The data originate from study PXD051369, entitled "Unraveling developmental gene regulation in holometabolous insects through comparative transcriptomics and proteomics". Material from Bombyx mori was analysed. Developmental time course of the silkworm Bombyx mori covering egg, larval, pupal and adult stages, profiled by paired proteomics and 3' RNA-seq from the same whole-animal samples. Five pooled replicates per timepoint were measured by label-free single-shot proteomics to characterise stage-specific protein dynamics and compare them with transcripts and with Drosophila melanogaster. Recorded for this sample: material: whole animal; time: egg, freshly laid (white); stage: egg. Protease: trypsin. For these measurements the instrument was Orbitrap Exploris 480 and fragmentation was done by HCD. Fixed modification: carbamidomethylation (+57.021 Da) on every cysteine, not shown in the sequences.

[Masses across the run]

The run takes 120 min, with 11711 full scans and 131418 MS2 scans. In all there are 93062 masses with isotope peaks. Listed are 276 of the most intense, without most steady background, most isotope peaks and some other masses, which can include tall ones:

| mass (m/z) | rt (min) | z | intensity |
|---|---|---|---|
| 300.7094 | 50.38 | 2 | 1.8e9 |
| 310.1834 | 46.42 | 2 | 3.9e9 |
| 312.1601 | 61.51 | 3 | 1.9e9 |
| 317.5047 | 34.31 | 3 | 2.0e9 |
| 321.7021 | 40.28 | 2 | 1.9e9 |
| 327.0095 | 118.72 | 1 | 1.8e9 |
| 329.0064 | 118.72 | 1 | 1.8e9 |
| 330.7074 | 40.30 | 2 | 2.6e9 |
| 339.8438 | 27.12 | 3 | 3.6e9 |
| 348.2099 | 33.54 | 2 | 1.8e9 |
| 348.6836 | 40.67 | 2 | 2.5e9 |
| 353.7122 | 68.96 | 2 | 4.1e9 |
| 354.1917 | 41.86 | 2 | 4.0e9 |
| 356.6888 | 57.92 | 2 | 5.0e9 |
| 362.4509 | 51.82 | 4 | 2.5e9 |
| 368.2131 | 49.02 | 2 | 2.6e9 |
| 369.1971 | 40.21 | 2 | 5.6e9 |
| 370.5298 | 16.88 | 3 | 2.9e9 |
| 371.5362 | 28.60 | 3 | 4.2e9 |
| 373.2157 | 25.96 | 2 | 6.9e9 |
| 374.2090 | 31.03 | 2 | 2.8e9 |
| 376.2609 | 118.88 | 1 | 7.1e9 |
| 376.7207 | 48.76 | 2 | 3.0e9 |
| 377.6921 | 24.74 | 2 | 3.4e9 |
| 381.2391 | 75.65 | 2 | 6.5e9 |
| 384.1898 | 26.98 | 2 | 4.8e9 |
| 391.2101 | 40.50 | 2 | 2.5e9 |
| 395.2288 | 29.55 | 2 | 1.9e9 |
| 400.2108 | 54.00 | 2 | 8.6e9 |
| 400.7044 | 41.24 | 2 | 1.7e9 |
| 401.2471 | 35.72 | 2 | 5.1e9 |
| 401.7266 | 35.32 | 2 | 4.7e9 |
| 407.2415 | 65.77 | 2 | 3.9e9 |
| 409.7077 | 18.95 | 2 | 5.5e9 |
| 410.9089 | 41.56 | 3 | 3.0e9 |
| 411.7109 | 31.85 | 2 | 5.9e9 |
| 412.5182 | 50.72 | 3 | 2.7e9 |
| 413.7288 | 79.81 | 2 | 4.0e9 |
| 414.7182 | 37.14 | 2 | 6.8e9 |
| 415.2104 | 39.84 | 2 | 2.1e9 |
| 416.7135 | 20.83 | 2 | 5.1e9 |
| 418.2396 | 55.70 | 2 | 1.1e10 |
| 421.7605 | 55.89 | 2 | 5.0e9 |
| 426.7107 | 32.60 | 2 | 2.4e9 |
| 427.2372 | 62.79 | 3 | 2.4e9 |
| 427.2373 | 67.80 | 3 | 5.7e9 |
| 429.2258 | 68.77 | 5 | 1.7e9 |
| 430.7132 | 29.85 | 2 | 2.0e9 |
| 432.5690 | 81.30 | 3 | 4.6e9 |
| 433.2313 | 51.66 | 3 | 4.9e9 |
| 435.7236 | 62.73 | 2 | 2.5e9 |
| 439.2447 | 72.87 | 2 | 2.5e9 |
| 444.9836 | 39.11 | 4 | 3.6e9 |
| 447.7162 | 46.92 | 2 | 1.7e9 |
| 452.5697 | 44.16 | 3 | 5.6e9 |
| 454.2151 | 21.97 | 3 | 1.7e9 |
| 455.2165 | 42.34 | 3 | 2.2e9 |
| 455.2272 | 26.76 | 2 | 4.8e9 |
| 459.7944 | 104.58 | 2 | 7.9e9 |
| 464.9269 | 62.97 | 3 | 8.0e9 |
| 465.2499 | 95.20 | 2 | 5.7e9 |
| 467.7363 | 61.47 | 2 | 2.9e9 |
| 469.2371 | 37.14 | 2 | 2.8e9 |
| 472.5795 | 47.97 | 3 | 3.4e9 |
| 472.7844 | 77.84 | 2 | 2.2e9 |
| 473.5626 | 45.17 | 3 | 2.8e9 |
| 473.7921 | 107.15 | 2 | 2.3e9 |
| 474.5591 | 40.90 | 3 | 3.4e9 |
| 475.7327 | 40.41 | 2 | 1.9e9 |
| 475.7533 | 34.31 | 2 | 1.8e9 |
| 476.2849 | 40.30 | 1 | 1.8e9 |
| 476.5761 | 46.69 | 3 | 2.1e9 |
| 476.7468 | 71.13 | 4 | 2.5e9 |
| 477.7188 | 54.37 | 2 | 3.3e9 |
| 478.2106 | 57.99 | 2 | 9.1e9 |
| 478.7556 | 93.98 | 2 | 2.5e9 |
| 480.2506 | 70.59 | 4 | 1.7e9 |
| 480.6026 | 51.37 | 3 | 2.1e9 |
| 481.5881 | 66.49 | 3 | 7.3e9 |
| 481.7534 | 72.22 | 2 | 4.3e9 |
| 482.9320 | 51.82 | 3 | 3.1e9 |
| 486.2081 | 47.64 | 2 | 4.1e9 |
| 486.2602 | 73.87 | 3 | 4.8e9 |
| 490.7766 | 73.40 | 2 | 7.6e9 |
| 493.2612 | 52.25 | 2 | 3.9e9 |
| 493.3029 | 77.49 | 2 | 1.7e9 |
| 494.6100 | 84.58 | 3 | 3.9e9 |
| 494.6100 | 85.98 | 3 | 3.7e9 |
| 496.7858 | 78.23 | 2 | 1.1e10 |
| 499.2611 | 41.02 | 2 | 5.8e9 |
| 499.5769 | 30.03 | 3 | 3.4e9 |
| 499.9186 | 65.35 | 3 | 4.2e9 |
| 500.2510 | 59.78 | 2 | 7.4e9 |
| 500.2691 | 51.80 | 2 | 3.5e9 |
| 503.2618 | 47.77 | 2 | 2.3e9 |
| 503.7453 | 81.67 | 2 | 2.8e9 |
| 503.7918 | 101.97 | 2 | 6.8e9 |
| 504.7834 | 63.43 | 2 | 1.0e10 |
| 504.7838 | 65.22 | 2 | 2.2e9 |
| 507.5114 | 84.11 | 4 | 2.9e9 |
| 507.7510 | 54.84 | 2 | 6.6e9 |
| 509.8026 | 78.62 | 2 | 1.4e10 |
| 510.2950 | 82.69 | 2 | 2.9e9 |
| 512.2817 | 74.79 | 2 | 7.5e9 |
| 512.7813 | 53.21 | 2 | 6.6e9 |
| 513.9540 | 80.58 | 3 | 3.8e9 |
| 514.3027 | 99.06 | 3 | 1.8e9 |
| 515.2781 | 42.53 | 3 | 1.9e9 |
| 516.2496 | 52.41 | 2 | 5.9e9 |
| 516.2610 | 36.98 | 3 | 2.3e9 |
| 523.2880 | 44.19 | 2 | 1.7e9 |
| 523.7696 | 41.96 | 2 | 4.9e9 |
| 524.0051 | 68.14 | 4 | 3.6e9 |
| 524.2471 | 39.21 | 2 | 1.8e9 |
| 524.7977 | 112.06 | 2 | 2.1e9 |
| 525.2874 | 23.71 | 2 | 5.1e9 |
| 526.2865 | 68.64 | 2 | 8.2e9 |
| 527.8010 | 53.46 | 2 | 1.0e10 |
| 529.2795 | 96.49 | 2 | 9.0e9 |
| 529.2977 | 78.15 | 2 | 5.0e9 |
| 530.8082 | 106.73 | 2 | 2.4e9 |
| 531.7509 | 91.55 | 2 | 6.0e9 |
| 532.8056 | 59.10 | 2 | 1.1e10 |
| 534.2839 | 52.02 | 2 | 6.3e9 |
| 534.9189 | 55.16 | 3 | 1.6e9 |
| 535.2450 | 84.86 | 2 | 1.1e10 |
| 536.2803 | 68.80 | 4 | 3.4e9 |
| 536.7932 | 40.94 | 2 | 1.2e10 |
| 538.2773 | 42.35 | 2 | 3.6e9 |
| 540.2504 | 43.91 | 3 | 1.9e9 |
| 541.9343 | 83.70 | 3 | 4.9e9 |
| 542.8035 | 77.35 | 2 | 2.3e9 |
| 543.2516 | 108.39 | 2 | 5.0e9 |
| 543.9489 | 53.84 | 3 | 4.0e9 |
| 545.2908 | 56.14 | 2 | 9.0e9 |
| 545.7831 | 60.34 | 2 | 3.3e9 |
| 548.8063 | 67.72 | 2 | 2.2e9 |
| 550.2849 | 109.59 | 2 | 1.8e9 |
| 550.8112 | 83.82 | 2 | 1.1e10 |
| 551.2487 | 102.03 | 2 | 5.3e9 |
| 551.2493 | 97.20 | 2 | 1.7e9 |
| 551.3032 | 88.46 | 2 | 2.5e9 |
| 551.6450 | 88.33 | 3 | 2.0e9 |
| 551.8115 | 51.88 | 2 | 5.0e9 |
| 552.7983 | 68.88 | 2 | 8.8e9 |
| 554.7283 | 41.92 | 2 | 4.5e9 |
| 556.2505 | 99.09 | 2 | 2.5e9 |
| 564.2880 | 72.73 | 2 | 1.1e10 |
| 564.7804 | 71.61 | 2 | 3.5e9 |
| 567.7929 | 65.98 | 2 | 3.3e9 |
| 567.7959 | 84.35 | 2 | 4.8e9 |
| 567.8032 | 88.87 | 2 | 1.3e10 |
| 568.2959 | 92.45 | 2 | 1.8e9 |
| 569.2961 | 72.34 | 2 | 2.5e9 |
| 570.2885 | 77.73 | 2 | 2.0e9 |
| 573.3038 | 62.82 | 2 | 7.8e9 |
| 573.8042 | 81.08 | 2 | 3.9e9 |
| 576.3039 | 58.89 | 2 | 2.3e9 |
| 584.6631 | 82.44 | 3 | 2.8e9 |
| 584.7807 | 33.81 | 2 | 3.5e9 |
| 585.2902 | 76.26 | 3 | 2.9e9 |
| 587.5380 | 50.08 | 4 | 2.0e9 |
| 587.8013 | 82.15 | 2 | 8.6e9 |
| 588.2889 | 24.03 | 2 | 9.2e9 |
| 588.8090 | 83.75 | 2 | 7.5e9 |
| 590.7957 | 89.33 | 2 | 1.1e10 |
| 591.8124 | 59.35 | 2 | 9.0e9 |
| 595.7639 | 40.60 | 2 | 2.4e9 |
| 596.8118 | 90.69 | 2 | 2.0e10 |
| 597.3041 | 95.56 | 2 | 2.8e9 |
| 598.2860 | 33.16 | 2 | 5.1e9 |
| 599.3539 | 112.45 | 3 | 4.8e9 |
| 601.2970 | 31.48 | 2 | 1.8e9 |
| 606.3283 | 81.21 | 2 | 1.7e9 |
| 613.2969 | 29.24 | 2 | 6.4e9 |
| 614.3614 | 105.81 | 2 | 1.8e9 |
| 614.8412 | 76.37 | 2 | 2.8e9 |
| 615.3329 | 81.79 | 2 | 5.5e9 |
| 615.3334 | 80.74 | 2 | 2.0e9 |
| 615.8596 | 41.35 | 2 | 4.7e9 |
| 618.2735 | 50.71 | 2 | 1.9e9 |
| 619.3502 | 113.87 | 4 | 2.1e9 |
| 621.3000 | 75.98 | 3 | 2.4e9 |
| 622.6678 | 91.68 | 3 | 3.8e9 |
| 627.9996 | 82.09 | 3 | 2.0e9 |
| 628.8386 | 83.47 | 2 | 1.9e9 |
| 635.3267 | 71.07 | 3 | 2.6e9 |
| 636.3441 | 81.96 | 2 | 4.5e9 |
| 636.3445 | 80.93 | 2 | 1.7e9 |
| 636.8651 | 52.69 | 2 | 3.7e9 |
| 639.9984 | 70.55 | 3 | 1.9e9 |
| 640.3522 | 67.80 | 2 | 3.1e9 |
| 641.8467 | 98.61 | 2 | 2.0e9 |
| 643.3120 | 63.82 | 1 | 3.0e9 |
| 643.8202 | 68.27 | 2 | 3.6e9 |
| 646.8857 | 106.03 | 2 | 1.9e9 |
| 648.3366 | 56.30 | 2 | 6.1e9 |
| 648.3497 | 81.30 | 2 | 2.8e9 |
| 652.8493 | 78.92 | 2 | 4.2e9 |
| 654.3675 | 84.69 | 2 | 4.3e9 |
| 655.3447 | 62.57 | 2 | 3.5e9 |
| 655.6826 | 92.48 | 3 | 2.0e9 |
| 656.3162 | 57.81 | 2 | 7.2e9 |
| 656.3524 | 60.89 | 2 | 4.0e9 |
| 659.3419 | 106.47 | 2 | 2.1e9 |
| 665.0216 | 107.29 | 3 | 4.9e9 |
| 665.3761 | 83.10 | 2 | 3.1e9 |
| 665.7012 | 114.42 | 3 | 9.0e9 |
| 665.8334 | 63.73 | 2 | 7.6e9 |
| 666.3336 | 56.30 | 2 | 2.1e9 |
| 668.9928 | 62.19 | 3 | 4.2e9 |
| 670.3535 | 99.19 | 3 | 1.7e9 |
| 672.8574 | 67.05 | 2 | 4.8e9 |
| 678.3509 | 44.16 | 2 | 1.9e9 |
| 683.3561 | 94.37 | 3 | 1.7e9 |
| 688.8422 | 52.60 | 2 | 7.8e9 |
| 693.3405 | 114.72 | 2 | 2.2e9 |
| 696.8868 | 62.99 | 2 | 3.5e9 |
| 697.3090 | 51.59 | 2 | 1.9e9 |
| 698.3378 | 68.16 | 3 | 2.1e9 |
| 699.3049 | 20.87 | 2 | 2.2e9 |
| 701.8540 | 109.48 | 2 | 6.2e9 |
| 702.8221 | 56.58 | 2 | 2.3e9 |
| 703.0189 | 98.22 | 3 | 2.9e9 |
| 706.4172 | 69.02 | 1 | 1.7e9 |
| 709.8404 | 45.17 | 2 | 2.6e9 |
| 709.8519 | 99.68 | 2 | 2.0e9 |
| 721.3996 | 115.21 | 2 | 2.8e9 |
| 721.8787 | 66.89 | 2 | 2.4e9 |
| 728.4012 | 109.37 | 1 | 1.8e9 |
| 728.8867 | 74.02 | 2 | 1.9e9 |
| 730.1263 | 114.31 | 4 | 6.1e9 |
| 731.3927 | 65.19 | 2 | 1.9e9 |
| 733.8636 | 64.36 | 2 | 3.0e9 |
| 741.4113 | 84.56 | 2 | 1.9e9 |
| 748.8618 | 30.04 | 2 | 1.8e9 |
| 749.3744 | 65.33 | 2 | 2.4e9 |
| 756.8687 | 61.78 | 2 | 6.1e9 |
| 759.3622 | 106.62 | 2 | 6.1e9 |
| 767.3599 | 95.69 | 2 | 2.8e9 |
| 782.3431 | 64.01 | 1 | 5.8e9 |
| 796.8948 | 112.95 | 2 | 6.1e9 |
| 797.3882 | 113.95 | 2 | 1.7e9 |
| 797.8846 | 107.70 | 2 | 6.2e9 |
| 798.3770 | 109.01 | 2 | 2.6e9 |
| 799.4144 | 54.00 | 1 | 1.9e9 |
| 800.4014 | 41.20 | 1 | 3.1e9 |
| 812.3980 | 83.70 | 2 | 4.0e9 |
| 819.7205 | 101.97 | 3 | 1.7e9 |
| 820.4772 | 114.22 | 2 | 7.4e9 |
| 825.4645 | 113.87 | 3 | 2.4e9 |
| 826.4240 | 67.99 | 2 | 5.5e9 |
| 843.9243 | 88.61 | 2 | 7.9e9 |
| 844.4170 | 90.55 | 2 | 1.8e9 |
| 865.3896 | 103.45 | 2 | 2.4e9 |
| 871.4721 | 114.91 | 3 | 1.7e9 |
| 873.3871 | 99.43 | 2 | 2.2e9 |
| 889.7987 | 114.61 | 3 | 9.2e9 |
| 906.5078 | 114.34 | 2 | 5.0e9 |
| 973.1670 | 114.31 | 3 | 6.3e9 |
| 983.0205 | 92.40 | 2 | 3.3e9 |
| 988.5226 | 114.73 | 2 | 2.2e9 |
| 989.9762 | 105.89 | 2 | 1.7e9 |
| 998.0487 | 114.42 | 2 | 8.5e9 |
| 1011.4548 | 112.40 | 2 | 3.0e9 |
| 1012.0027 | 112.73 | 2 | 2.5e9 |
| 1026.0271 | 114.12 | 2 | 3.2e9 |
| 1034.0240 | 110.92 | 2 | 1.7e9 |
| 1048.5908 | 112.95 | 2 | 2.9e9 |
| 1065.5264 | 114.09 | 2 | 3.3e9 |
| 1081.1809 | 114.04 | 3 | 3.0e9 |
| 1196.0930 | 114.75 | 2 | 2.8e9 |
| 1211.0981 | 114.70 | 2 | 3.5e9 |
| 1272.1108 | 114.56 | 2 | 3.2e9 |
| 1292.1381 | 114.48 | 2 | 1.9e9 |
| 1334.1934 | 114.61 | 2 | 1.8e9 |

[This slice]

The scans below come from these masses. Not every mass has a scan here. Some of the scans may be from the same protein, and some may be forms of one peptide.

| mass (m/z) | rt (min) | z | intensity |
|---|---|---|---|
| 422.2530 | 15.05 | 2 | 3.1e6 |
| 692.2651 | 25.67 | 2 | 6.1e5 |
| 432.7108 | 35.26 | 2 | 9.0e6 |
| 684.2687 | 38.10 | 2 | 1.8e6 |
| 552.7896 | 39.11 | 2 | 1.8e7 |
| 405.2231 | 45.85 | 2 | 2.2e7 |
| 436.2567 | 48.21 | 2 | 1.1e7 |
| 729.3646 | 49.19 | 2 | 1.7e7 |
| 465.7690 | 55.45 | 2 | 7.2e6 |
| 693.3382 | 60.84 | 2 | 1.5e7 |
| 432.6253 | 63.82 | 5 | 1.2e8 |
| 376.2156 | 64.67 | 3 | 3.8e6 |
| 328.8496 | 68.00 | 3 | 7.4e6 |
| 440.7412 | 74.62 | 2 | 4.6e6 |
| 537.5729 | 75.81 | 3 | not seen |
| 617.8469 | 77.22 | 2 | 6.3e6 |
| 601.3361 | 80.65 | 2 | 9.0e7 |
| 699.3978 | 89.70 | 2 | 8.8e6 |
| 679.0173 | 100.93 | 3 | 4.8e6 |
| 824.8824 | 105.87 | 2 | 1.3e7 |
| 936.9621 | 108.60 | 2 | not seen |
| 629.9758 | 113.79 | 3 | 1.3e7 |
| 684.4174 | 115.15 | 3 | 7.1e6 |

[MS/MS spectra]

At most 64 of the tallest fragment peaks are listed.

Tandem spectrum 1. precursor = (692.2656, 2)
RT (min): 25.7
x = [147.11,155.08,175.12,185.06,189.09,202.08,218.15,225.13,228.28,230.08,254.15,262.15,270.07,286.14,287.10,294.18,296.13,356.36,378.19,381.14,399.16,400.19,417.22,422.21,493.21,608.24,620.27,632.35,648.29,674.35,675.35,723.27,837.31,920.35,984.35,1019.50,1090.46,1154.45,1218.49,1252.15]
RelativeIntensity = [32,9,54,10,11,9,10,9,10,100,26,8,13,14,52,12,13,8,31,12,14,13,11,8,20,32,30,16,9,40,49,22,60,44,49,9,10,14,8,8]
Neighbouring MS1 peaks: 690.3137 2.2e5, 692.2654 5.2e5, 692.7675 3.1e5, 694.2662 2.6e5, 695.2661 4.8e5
Matched peaks: y1 +K (147.11), y2 +A (218.15), y3 +C (378.19), y4 +D (493.21), y5 +D (608.24), y6 +D (723.27), y7 +N (837.31), y8 +M[Oxidation] (984.35), y10 +GL (1154.45), b2 +ND (230.08), b3 +G (287.10), b4 +L (400.19), y8-CH4SO (920.35), y10-CH4SO (1090.46), b3-NH3 (270.07), a2 (202.08), int DGL (286.14)
Candidates, best first:
1) NDGLM[Oxidation]NDDDCAK (0.99)
Source protein: Multi-binding protein (BmMBP, Q0KKW8)

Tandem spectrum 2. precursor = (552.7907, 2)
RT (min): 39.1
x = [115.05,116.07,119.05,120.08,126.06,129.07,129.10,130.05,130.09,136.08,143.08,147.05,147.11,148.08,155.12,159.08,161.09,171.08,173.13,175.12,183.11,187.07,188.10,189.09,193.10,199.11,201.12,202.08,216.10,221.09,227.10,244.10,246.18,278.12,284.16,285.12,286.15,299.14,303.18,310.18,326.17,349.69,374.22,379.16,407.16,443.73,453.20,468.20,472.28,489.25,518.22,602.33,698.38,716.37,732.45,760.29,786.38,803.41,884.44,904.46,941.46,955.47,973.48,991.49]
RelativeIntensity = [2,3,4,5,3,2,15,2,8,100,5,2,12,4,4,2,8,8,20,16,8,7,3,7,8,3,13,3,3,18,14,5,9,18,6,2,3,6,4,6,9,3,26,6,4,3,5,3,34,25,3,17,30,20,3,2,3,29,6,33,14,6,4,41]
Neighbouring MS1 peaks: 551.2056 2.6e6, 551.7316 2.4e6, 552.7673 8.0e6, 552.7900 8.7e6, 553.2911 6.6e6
Matched peaks: y1 +R (175.12), y2 +Q (303.18), y3 +A (374.22), y4 +D (489.25), y5 +L (602.33), y6 +N (716.37), y7 +S (803.41), y8 +T (904.46), y9 +S (991.49), b2 +IS (201.12), y2-NH3 (286.15), y7-NH3 (786.38), y8-H2O 2+ (443.73), y9-H2O (973.48), b2-H2O (183.11), b3-H2O (284.16), a2 (173.13)
Candidates, best first:
1) ISTSNLDAQR (0.99)
Source protein: Major facilitator superfamily (MFS) profile domain-containing protein (A0A8R1WIT3)

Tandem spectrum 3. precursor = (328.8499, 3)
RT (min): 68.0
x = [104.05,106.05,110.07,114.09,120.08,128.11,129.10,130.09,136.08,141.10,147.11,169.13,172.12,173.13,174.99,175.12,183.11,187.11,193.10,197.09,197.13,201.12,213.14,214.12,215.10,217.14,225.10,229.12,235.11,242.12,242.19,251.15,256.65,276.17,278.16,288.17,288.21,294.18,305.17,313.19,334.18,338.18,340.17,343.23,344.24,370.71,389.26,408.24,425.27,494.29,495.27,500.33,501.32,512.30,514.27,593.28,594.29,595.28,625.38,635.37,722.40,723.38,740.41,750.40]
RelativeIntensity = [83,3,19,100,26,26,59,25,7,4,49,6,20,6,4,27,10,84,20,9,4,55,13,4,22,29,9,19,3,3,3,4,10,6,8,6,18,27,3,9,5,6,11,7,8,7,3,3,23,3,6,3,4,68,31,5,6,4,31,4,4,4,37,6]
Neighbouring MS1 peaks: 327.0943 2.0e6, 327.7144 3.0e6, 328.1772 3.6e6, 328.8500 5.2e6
Matched peaks: y1 +R (175.12), y2 +I (288.21), y3 +H (425.27), y3 2+ (213.14), y4 +S (512.30), y4 2+ (256.65), y5 +L (625.38), y5 2+ (313.19), y6 +D (740.41), y6 2+ (370.71), y3-NH3 (408.24), y4-H2O (494.29), y4-NH3 (495.27), y6-H2O (722.40), y6-NH3 (723.38), b6-H2O 2+ (340.17), a2 (217.14), int LSH (338.18), imm(M) (104.05), imm(H) (110.07)
Candidates, best first:
1) MLDLSHIR (0.99)
Source protein: ATP-binding cassette sub-family E member 1 (692455, A0A8R2GBX1)

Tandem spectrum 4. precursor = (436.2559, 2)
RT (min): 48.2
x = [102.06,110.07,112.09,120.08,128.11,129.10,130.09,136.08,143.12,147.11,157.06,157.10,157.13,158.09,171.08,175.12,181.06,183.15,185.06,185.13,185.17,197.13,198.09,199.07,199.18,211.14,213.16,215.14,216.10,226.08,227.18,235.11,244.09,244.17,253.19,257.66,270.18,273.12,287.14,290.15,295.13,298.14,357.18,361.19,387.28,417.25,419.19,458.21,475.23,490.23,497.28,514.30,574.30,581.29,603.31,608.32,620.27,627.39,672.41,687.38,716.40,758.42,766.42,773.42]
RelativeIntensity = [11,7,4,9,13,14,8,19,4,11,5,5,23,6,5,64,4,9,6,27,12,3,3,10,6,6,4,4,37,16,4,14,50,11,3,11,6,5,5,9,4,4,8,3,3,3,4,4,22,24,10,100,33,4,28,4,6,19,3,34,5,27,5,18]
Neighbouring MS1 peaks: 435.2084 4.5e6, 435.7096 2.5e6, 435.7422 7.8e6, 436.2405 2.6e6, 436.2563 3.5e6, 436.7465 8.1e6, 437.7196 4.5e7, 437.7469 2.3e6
Matched peaks: y1 +R (175.12), y2 +D (290.15), y3 +A (361.19), y4 +N (475.23), y5 +V (574.30), y6 +I (687.38), y7 +A (758.42), b2 +IA (185.13), y1-NH3 (158.09), y2-NH3 (273.12), y4-NH3 (458.21), a2 (157.13), imm(R-NH3) (112.09)
Candidates, best first:
1) IAIVNADR (0.99)
Source protein: ATP-binding cassette sub-family E member 1 (692455, A0A8R2GBX1)

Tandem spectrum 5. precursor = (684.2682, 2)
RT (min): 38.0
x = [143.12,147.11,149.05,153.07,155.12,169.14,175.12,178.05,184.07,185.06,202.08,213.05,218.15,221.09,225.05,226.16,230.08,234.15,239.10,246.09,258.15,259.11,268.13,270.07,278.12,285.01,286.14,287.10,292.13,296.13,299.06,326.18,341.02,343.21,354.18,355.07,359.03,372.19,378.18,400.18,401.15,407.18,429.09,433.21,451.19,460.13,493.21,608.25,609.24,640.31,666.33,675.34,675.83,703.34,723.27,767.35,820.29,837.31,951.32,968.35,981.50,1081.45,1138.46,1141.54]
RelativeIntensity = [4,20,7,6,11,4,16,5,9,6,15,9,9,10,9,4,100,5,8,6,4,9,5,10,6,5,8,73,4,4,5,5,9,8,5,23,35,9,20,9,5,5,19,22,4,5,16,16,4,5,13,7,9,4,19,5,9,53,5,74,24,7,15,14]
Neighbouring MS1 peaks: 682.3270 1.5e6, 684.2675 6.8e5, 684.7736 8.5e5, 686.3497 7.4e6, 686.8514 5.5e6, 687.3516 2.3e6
Against scan 1, this peptide measures about 15.99 Da lighter. Recurring here: that scan's b4, y1, y2, y3, y4, y5, y6 and y7. Shifted by that mass: scan 1's y8 to 968.35, y10 to 1138.46.
Matched peaks: y1 +K (147.11), y2 +A (218.15), y3 +C (378.18), y4 +D (493.21), y5 +D (608.25), y6 +D (723.27), y7 +N (837.31), y8 +M (968.35), y9 +L (1081.45), y10 +G (1138.46), b2 +ND (230.08), b3 +G (287.10), b4 +L (400.18), y7-NH3 (820.29), y8-NH3 (951.32), b2-NH3 (213.05), b3-NH3 (270.07), a2 (202.08), a4 (372.19), int MN (246.09), int DGL (286.14), int NDDD (460.13)
Candidates, best first:
1) NDGLMNDDDCAK (0.99)
Source protein: Multi-binding protein (BmMBP, Q0KKW8)

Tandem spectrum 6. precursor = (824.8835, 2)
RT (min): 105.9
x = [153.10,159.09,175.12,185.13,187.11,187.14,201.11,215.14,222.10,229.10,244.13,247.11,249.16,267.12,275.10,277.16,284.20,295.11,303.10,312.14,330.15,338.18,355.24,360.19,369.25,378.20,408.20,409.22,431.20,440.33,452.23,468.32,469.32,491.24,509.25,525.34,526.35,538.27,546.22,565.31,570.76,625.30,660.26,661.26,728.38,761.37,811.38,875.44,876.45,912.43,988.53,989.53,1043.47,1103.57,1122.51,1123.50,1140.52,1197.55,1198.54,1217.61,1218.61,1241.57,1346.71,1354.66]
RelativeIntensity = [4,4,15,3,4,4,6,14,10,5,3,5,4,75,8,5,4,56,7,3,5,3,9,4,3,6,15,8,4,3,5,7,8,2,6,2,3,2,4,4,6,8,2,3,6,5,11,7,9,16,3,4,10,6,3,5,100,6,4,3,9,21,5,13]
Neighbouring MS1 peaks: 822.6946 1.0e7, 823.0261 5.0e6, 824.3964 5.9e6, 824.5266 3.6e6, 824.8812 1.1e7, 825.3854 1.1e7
Matched peaks: y1 +R (175.12), y2 +Y (338.18), y3 +A (409.22), y4 +E (538.27), y5 +S (625.30), y6 +W (811.38), y7 +T (912.43), y8 +M (1043.47), y9 +P (1140.52), y9 2+ (570.76), y10 +T (1241.57), y11 +L (1354.66), b2 +MY (295.11), b3 +L (408.20), b4 +T (509.25), y9-H2O (1122.51), y9-NH3 (1123.50), b4-H2O (491.24), a2 (267.12), int LT-CO (187.14), int PM-CO (201.11), int LT (215.14), int PM (229.10), int YL-CO (249.16), int YL (277.16), int TPM-H2O (312.14), int TPM (330.15), int YLT-H2O (360.19), int YLT (378.20), int TPMT (431.20), imm(W) (159.09)
Candidates, best first:
1) MYLTPMTWSEAYR (0.99)
Source protein: Multi-binding protein (BmMBP, Q0KKW8)

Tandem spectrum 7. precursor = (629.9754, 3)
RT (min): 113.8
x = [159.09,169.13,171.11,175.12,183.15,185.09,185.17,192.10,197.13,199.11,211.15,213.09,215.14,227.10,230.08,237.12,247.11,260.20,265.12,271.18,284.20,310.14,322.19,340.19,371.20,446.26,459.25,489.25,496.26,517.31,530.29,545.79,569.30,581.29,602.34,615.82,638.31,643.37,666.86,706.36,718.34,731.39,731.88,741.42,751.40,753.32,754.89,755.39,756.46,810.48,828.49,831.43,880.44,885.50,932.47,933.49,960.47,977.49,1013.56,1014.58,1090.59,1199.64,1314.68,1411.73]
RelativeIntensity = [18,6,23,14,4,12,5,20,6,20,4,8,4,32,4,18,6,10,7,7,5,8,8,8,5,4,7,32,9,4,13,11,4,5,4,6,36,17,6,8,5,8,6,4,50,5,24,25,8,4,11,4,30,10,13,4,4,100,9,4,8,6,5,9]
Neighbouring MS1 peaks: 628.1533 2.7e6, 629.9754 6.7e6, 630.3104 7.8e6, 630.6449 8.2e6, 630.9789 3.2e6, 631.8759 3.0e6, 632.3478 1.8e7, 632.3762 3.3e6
Matched peaks: y1 +R (175.12), y2 +F (322.19), y3 +H (459.25), y4 +A (530.29), y5 +L (643.37), y6 +I (756.46), y7 +E (885.50), y8 +Q (1013.56), y9 +W (1199.64), y10 +D (1314.68), y11 +P (1411.73), y11 2+ (706.36), y12 2+ +P (754.89), b2 +YT (265.12), b2-H2O (247.11), a2 (237.12), int DPP (310.14), int QEI (371.20), imm(W) (159.09), y12 2+ isotope (755.39)
Candidates, best first:
1) YTDPPDWQEILAHFR (0.99)
Source protein: ATP-binding cassette sub-family E member 1 (692455, A0A8R2GBX1)

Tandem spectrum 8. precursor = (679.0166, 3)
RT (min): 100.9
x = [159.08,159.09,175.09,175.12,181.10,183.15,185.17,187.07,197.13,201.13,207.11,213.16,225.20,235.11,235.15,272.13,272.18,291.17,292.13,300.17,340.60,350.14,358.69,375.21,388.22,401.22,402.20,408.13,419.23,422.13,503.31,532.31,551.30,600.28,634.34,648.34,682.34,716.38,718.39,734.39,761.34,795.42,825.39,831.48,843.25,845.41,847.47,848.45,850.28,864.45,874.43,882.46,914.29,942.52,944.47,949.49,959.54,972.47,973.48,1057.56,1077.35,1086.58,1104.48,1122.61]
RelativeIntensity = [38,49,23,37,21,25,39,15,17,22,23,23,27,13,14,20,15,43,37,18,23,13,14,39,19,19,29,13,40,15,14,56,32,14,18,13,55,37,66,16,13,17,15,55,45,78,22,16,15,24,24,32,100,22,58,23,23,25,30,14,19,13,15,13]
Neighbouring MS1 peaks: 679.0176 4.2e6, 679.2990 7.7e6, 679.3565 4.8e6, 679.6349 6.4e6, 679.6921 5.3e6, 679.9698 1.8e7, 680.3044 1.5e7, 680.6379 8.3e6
Matched peaks: y3 +PMK (375.21), y4 +K (503.31), y5 +M (634.34), y7 +DV (848.45), y8 +T (949.49), b2 +DA (187.07), b3 +Y (350.14), b5 +IH (600.28), b7 +PQ (825.39), b8 +F (972.47), b16 2+ (944.47), y6-NH3 (716.38), y6-NH3 2+ (358.69), a2 (159.08)
Candidates, best first:
1) DAYIHPQFLTDVMKPMK at M+1 (0.99)
Source protein: ATP-binding cassette sub-family E member 1 (692455, A0A8R2GBX1)

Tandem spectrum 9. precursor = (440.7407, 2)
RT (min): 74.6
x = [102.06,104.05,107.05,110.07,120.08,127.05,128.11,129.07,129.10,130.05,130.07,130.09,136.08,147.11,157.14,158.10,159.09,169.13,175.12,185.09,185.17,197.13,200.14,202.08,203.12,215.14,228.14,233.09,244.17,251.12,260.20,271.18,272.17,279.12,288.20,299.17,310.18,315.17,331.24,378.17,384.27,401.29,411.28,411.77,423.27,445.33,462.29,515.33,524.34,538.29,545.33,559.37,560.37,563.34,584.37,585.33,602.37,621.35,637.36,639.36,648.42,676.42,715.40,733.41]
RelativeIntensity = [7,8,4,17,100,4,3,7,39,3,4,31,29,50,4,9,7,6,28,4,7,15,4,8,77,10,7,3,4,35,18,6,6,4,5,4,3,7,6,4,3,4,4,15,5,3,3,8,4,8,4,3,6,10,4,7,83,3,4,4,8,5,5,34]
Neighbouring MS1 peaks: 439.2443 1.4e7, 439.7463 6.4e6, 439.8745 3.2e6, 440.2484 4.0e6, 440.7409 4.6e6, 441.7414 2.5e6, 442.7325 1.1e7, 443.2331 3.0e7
Matched peaks: y1 +R (175.12), y2 +L (288.20), y3 +L (401.29), y4 +N (515.33), y5 +S (602.37), y6 +M (733.41), b2 +FM (279.12), y1-NH3 (158.10), y2-NH3 (271.18), y3-NH3 (384.27), y6-H2O (715.40), a2 (251.12), int SNL (315.17), imm(M) (104.05), imm(F) (120.08)
Candidates, best first:
1) FMSNLLR (0.90)
2) FMSNIIR (0.05)
Source protein: Signal recognition particle 9 kDa protein (SRP9, Q0N2S0)

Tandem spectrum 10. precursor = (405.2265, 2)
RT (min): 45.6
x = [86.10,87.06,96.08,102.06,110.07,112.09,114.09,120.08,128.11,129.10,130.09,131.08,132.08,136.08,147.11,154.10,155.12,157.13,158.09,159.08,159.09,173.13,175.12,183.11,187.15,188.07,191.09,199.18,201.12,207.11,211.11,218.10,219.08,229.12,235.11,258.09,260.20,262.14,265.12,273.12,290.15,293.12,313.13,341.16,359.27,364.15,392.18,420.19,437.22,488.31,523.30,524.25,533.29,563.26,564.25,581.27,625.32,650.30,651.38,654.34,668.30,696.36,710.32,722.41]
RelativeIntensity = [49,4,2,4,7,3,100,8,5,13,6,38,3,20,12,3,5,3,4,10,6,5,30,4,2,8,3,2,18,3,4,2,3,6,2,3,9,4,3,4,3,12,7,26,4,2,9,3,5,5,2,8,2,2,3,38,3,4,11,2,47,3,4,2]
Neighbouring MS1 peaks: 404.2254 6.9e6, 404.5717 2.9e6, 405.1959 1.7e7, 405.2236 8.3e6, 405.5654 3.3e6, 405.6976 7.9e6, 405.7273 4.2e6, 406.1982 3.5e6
Matched peaks: y1 +K (147.11), y2 +I (260.20), y3 +V (359.27), y4 +E (488.31), y5 +Y (651.38), y6 +A (722.41), b2 +SA (159.08), y1-H2O (129.10), y1-NH3 (130.09), a2 (131.08), int AYE (364.15), int YEV (392.18), imm(L/I) (86.10), imm(E) (102.06), imm(Y) (136.08)
Candidates, best first:
1) SAYEVIK (0.99)
Source protein: L-lactate dehydrogenase (LDH, A7LBQ0)

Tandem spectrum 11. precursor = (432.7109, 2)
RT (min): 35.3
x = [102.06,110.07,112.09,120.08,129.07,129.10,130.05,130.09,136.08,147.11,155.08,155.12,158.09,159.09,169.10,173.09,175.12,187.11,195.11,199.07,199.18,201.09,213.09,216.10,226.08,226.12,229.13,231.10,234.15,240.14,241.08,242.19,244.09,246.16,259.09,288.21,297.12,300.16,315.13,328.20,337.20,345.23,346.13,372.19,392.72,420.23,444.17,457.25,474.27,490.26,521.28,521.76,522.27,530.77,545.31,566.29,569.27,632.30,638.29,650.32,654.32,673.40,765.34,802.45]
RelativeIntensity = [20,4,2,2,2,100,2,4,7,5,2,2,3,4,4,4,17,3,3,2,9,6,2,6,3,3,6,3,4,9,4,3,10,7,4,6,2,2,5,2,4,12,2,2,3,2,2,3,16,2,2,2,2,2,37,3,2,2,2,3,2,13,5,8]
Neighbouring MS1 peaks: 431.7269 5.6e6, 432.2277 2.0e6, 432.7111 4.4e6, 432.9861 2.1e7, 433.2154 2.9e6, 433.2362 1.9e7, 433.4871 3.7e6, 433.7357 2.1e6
Matched peaks: y1 +K (147.11), y2 +S (234.15), y3 +W (420.23), y4 +T (521.28), y5 +E (650.32), y6 +D (765.34), y1-H2O (129.10), y1-NH3 (130.09), y5-H2O (632.30), a2 (187.11), imm(E) (102.06), imm(W) (159.09)
Candidates, best first:
1) VDETWSK (0.90)
Source protein: L-lactate dehydrogenase (LDH, A7LBQ0)

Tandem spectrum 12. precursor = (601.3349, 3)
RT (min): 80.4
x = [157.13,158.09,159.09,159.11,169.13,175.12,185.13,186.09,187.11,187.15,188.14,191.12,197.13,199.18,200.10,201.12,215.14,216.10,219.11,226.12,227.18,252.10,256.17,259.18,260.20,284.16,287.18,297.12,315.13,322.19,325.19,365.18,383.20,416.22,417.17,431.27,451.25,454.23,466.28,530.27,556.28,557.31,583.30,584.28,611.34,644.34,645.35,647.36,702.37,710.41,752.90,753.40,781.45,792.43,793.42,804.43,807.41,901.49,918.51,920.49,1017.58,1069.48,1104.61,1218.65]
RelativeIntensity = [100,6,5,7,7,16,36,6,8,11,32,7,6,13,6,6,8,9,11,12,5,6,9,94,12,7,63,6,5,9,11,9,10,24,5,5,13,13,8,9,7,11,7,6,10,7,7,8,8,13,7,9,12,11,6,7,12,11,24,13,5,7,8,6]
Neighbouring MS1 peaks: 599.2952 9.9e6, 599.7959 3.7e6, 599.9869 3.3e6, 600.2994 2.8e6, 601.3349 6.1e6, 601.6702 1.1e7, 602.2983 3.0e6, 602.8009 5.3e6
Matched peaks: y2 +LK (260.20), y5 +STY (611.34), y6 +V (710.41), y7 +A (781.45), y8 +H (918.51), y9 +V (1017.58), y10 +S (1104.61), y11 +N (1218.65), y12 2+ +A (645.35), y13 2+ +N (702.37), y14 2+ +T (752.90), b2 +AI (185.13), y8-NH3 (901.49), y8-NH3 2+ (451.25), a2 (157.13), y14 2+ isotope (753.40)
Candidates, best first:
1) AILTNANSVHAVSTYLK (0.99)
Source protein: L-lactate dehydrogenase (LDH, A7LBQ0)

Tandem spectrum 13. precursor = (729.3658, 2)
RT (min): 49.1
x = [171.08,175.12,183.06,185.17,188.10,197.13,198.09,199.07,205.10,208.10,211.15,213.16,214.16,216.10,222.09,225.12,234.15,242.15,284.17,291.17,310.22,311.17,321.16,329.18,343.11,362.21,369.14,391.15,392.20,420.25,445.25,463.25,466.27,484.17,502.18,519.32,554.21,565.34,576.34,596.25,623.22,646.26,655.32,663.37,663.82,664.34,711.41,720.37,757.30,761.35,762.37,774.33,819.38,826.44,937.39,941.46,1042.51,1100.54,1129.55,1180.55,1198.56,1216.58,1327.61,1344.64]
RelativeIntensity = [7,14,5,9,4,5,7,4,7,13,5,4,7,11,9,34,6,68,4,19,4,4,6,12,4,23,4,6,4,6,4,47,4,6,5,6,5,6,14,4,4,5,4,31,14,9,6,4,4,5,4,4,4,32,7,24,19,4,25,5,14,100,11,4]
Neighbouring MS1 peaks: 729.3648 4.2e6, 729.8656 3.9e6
Matched peaks: y2 +SK (234.15), y3 +G (291.17), y4 +A (362.21), y5 +T (463.25), y6 +I (576.34), y7 +S (663.37), y8 +Y (826.44), y9 +D (941.46), y10 +T (1042.51), y11 +S (1129.55), y12 +S (1216.58), y13 +Q (1344.64), b2 +IQ (242.15), b3 +S (329.18), y12-H2O (1198.56), y13-NH3 (1327.61), y13-H2O 2+ (663.82), b2-NH3 (225.12), b3-H2O (311.17), a2 (214.16), precursor-H2O 2+ (720.37), int QS-CO (188.10), int QS-H2O (198.09), int QS (216.10), int SSTD (391.15)
Candidates, best first:
1) IQSSTDYSITAGSK (0.99)
Source protein: L-lactate dehydrogenase (LDH, A7LBQ0)

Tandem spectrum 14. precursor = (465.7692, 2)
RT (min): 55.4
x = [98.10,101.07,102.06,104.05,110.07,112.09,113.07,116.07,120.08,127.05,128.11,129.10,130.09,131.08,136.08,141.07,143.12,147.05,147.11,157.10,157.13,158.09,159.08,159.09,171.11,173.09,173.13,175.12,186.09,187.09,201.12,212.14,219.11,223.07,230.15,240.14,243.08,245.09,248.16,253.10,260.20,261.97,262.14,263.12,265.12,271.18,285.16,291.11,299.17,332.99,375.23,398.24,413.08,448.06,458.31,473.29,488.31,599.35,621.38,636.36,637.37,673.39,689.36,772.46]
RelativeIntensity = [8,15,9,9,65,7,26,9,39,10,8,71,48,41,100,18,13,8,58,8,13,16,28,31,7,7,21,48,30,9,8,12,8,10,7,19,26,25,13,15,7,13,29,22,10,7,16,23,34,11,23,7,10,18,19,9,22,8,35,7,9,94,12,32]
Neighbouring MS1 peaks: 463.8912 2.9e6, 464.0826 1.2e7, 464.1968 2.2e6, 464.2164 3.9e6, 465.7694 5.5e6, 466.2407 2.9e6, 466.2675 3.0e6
Matched peaks: y1 +K (147.11), y2 +D (262.14), y3 +L (375.23), y4 +L (488.31), y6 +GQ (673.39), y7 +V (772.46), b2 +GT (159.08), y1-H2O (129.10), y1-NH3 (130.09), y5-NH3 (599.35), b2-H2O (141.07), b3-H2O (240.14), a2 (131.08), a3 (230.15), int VGQ (285.16), int GQL (299.17), int VGQL (398.24), imm(Q) (101.07)
Candidates, best first:
1) GTVGQLLDK (0.95)
Source protein: ATP-binding cassette sub-family E member 1 (692455, A0A8R2GBX1)

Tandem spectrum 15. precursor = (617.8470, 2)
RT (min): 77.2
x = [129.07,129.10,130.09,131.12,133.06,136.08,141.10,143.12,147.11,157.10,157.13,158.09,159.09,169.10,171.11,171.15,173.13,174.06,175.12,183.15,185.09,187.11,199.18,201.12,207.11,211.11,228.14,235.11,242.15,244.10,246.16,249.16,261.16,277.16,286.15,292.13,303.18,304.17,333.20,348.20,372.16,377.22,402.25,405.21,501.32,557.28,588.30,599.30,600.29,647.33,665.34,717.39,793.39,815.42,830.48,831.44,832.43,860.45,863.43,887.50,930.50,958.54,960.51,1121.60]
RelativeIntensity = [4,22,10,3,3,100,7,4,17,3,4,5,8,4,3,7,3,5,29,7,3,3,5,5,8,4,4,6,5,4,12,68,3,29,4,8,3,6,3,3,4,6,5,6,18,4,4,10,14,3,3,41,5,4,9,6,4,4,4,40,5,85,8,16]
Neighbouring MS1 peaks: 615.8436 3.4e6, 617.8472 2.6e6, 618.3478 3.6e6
Matched peaks: y1 +R (175.12), y2 +Q (303.18), y3 +V (402.25), y4 +V (501.32), y6 +TD (717.39), y7 +I (830.48), y8 +G (887.50), y9 +A (958.54), y10 +Y (1121.60), b2 +IY (277.16), b3 +A (348.20), y1-NH3 (158.09), a2 (249.16), int AG (129.07), int GI-CO (143.12), int GI (171.11), int YA-CO (207.11), int VQ (228.14), int YA (235.11), int AGI (242.15), int YAG (292.13), imm(Y) (136.08)
Candidates, best first:
1) IYAGITDVVQR (0.99)
Source protein: Uncharacterized protein (A0A8R1WP17)

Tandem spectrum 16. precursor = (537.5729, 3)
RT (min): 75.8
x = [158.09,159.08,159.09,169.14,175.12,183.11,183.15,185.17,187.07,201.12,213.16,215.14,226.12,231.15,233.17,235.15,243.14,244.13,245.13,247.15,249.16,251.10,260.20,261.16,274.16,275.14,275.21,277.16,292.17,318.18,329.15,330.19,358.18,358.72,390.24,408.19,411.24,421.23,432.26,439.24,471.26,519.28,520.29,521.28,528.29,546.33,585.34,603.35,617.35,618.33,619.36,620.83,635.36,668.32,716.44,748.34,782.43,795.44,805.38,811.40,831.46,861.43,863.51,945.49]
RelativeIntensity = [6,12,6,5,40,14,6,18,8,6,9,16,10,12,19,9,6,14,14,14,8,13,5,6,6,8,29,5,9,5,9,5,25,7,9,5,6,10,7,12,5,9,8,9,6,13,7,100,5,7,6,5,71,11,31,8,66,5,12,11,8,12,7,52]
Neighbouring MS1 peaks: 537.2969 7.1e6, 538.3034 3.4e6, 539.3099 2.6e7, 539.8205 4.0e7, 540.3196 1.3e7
Matched peaks: y1 +R (175.12), y6 (668.32), y7 +H (805.38), b2 +GE (187.07), y1-NH3 (158.09), a2 (159.08)
Candidates, best first:
1) GEMMDLQHGSAFMR at M+1 (0.45)
2) other (0.55)
Source protein: L-lactate dehydrogenase (LDH, A7LBQ0), if the peptide is right

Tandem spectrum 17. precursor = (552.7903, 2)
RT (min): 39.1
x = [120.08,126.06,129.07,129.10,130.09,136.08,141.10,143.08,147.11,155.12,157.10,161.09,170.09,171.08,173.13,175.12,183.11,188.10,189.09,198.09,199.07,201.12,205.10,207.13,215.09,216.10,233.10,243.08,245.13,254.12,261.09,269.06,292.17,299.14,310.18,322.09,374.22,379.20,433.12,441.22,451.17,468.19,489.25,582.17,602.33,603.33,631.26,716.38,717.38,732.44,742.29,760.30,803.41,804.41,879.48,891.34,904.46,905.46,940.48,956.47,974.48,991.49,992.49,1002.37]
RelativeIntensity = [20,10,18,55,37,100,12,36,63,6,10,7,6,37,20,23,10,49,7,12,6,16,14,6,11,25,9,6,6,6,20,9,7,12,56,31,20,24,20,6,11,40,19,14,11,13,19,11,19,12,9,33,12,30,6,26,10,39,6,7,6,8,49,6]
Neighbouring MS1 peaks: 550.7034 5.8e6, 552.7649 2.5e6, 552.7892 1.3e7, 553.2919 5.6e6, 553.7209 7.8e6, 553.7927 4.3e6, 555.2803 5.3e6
Same precursor as scan 2 and at about the same time. Recurring here: scan 2's y1, y3, y4, y5, y6, y7, y8 and y9.
Matched peaks: y1 +R (175.12), y3 +AQ (374.22), y4 +D (489.25), y5 +L (602.33), y6 +N (716.38), y7 +S (803.41), y8 +T (904.46), y9 +S (991.49), b2 +IS (201.12), b2-H2O (183.11), a2 (173.13)
Candidates, best first:
1) ISTSNLDAQR (0.90)
Source protein: Major facilitator superfamily (MFS) profile domain-containing protein (A0A8R1WIT3)

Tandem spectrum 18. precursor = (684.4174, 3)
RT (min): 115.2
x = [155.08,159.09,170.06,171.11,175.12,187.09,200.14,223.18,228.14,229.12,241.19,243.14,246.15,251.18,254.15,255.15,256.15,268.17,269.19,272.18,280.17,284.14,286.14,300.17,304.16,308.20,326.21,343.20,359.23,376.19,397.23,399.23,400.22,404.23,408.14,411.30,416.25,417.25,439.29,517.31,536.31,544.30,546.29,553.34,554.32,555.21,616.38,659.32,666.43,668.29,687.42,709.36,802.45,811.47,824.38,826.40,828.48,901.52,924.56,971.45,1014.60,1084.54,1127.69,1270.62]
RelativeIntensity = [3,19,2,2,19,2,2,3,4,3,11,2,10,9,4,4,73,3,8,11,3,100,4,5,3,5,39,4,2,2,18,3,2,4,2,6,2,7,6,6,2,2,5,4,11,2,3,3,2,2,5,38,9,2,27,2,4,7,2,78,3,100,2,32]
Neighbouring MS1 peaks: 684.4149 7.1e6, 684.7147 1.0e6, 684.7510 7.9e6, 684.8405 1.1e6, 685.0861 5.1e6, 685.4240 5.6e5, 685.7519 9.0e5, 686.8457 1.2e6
Matched peaks: y1 +R (175.12), y3 +TQ (404.23), y4 +L (517.31), y5 +V (616.38), y6 +A (687.42), y7 +D (802.45), y8 +V (901.52), y9 +L (1014.60), y10 +L (1127.69), b4 (343.20), b9 (811.47), b10 +I (924.56), b3-H2O (254.15)
Candidates, best first:
1) ASLAIINGAILLVDAVLTQR (0.90)
Source protein: DUF7775 domain-containing protein (A0FDQ7)

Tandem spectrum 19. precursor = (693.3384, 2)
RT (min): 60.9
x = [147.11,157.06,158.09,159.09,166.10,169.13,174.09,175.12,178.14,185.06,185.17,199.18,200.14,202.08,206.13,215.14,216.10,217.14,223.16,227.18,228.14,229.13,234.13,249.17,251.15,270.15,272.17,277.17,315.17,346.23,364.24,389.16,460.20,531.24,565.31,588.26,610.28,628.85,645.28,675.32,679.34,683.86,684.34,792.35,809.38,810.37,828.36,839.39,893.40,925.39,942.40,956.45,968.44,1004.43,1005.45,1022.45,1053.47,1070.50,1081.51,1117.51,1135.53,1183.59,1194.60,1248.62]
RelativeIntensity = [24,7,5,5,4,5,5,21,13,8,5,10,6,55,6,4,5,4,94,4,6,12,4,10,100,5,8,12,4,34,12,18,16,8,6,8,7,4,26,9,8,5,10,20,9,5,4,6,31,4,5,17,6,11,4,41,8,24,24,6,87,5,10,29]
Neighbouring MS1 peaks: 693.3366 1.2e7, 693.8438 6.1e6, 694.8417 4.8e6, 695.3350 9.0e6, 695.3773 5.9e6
Matched peaks: y1 +K (147.11), y4 +RFD (565.31), y6 +ED (809.38), y7 +F (956.45), y8 +N (1070.50), y9 +I (1183.59), b2 +SN (202.08), b3 +I (315.17), y6-NH3 (792.35), y8-NH3 (1053.47), b2-NH3 (185.06), a2 (174.09)
Candidates, best first:
1) SNINFEDRFDK at M+1 (0.90)
Source protein: Transmembrane 9 superfamily member (A0A8R2ARY1)

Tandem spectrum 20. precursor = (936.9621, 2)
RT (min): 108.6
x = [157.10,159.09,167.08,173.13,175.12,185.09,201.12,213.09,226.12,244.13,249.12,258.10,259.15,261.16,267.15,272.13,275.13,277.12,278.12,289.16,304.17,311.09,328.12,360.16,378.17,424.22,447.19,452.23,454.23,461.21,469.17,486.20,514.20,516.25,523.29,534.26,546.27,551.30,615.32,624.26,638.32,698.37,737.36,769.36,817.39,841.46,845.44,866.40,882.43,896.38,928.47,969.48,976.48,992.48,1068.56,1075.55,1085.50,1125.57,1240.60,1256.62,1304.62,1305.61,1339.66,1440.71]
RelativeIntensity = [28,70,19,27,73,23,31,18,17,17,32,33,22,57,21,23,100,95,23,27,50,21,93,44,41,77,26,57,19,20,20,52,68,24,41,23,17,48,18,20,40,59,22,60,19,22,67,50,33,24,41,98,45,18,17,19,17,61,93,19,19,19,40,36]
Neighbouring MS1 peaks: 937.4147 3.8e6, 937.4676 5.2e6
Matched peaks: y2 +NK (261.16), y3 +Y (424.22), y4 +V (523.29), y5 +D (638.32), y6 +M (769.36), y8 +SI (969.48), y9 +V (1068.56), y10 +G (1125.57), y11 +D (1240.60), y12 +V (1339.66), y13 +T (1440.71), b2 +GV (157.10), b3 +F (304.17), b5 +ET (534.26), y2-NH3 (244.13), b5-H2O (516.25), b6-H2O (615.32), int FET-H2O (360.16), int FET (378.17), int SIMD (447.19)
Candidates, best first:
1) GVFETVDGVSIMDVYNK (0.99)
Source protein: Multi-binding protein (BmMBP, Q0KKW8)

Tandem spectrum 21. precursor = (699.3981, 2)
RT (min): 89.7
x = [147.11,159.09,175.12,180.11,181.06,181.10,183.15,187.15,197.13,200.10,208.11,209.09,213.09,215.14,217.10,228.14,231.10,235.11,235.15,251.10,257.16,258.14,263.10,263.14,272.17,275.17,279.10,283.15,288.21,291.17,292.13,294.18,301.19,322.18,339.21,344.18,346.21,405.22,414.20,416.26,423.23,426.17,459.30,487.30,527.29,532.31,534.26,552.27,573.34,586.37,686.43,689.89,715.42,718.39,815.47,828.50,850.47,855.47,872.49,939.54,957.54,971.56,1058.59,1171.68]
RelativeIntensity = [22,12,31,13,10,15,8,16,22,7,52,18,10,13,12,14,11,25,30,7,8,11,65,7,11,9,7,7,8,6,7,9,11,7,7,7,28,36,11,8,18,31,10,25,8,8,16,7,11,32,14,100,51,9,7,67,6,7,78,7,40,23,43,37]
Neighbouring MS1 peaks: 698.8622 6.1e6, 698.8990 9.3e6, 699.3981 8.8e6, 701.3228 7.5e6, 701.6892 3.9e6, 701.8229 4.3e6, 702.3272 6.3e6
Matched peaks: y1 +R (175.12), y2 +L (288.21), y3 +Q (416.26), y4 +A (487.30), y5 +V (586.37), y6 +E (715.42), y7 +L (828.50), y8 +E (957.54), y9 +T (1058.59), y10 +L (1171.68), b3 +QPL (339.21), y8-H2O (939.54), b2-H2O (208.11), b2-NH3 (209.09), b3-NH3 (322.18), b4-NH3 (423.23), b5-NH3 (552.27), precursor-H2O 2+ (689.89), int LT-CO (187.15), int LT-H2O (197.13), int AQ (200.10), int TE-H2O (213.09), int LT (215.14), int TE (231.10), int LTE (344.18)
Candidates, best first:
1) QPLTELEVAQLR at M+1 (0.99)
Source protein: L-lactate dehydrogenase (LDH, A7LBQ0)

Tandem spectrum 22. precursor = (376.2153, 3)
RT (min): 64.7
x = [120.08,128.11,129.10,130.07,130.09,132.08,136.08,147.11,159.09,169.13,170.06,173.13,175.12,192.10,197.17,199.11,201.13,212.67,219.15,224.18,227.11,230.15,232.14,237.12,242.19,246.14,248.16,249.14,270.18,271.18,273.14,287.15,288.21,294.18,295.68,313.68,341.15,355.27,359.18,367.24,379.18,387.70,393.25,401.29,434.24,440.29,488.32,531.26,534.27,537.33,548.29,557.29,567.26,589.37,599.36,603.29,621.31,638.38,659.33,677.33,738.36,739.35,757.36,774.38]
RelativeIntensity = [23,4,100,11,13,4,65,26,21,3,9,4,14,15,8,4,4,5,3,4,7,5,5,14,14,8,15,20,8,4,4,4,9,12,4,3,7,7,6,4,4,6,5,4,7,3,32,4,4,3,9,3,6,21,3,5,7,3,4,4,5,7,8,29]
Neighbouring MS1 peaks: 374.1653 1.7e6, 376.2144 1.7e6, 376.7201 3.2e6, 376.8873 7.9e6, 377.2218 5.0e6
Matched peaks: y1 +K (147.11), y2 +F (294.18), y3 +V (393.25), b4 (534.27), b5 +S (621.31), y1-H2O (129.10), y1-NH3 (130.09), b2-NH3 (287.15), b5-H2O (603.29), b6-NH3 2+ (359.18), imm(F) (120.08)
Candidates, best first:
1) FRTESLVFK (0.99)
Source protein: ATP-binding cassette sub-family E member 1 (692455, A0A8R2GBX1)

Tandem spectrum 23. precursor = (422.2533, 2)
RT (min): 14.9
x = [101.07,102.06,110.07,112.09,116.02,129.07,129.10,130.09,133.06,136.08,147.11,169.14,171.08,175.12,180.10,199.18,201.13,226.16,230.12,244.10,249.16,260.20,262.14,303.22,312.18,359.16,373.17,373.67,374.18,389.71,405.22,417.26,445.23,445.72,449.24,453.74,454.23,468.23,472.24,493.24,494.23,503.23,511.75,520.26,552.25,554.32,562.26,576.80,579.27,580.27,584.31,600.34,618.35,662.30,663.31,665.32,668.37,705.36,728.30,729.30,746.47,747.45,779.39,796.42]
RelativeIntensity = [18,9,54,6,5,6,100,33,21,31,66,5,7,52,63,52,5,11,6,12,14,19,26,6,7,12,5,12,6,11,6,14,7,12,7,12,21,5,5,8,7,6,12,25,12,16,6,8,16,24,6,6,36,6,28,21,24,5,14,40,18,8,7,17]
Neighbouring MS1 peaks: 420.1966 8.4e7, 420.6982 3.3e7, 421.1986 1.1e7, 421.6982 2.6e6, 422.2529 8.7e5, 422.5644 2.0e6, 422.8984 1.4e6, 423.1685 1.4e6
Matched peaks: nothing assigned
Candidates, best first: none found

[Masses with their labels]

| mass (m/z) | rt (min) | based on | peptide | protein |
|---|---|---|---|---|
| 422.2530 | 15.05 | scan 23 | unlabelled | - |
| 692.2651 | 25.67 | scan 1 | NDGLM[Oxidation]NDDDCAK | BmMBP |
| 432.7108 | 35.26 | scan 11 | VDETWSK | LDH |
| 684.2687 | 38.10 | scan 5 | NDGLMNDDDCAK | BmMBP |
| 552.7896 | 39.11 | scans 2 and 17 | ISTSNLDAQR | Major facilitator superfamily (MFS) profile domain-containing protein (A0A8R1WIT3) |
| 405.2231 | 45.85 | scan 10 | SAYEVIK | LDH |
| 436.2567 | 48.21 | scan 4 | IAIVNADR | ATP-binding cassette sub-family E member 1 (A0A8R2GBX1) |
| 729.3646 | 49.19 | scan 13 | IQSSTDYSITAGSK | LDH |
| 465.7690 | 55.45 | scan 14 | GTVGQLLDK | ATP-binding cassette sub-family E member 1 (A0A8R2GBX1) |
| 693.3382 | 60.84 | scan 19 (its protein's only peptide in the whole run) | SNINFEDRFDK at M+1 | Transmembrane 9 superfamily member (A0A8R2ARY1) (rests on one peptide) |
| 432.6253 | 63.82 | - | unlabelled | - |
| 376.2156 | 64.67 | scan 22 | FRTESLVFK | ATP-binding cassette sub-family E member 1 (A0A8R2GBX1) |
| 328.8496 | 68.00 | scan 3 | MLDLSHIR | ATP-binding cassette sub-family E member 1 (A0A8R2GBX1) |
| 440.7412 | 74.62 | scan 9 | FMSNLLR | SRP9 |
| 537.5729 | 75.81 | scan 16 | GEMMDLQHGSAFMR at M+1 (only a guess) | LDH, if the peptide is right |
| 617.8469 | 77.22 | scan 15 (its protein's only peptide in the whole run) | IYAGITDVVQR | Uncharacterized protein (A0A8R1WP17) (rests on one peptide) |
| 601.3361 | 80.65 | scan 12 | AILTNANSVHAVSTYLK | LDH |
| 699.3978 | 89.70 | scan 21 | QPLTELEVAQLR at M+1 | LDH |
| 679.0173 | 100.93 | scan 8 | DAYIHPQFLTDVMKPMK at M+1 | ATP-binding cassette sub-family E member 1 (A0A8R2GBX1) |
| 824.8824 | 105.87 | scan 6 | MYLTPMTWSEAYR | BmMBP |
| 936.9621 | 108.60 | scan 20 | GVFETVDGVSIMDVYNK | BmMBP |
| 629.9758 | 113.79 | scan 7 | YTDPPDWQEILAHFR | ATP-binding cassette sub-family E member 1 (A0A8R2GBX1) |
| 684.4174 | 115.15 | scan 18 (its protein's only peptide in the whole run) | ASLAIINGAILLVDAVLTQR | DUF7775 domain-containing protein (A0FDQ7) (rests on one peptide) |

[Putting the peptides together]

- Scans 1, 5, 6 and 20: 3 peptides of Multi-binding protein (BmMBP, Q0KKW8). These scans cover residues 102-118, 139-150 and 188-200 of its 318 residues.
- Scans 3, 4, 7, 8, 14 and 22: 6 peptides of ATP-binding cassette sub-family E member 1 (692455, A0A8R2GBX1). These scans cover residues 57-64, 183-197, 231-239, 252-259, 373-381 and 484-500 of its 649 residues.
- Scans 10, 11, 12, 13 and 21: 5 peptides of L-lactate dehydrogenase (LDH, A7LBQ0). These scans cover residues 15-21, 76-89, 236-242, 261-277 and 305-316 of its 331 residues. Scan 16 may belong here too.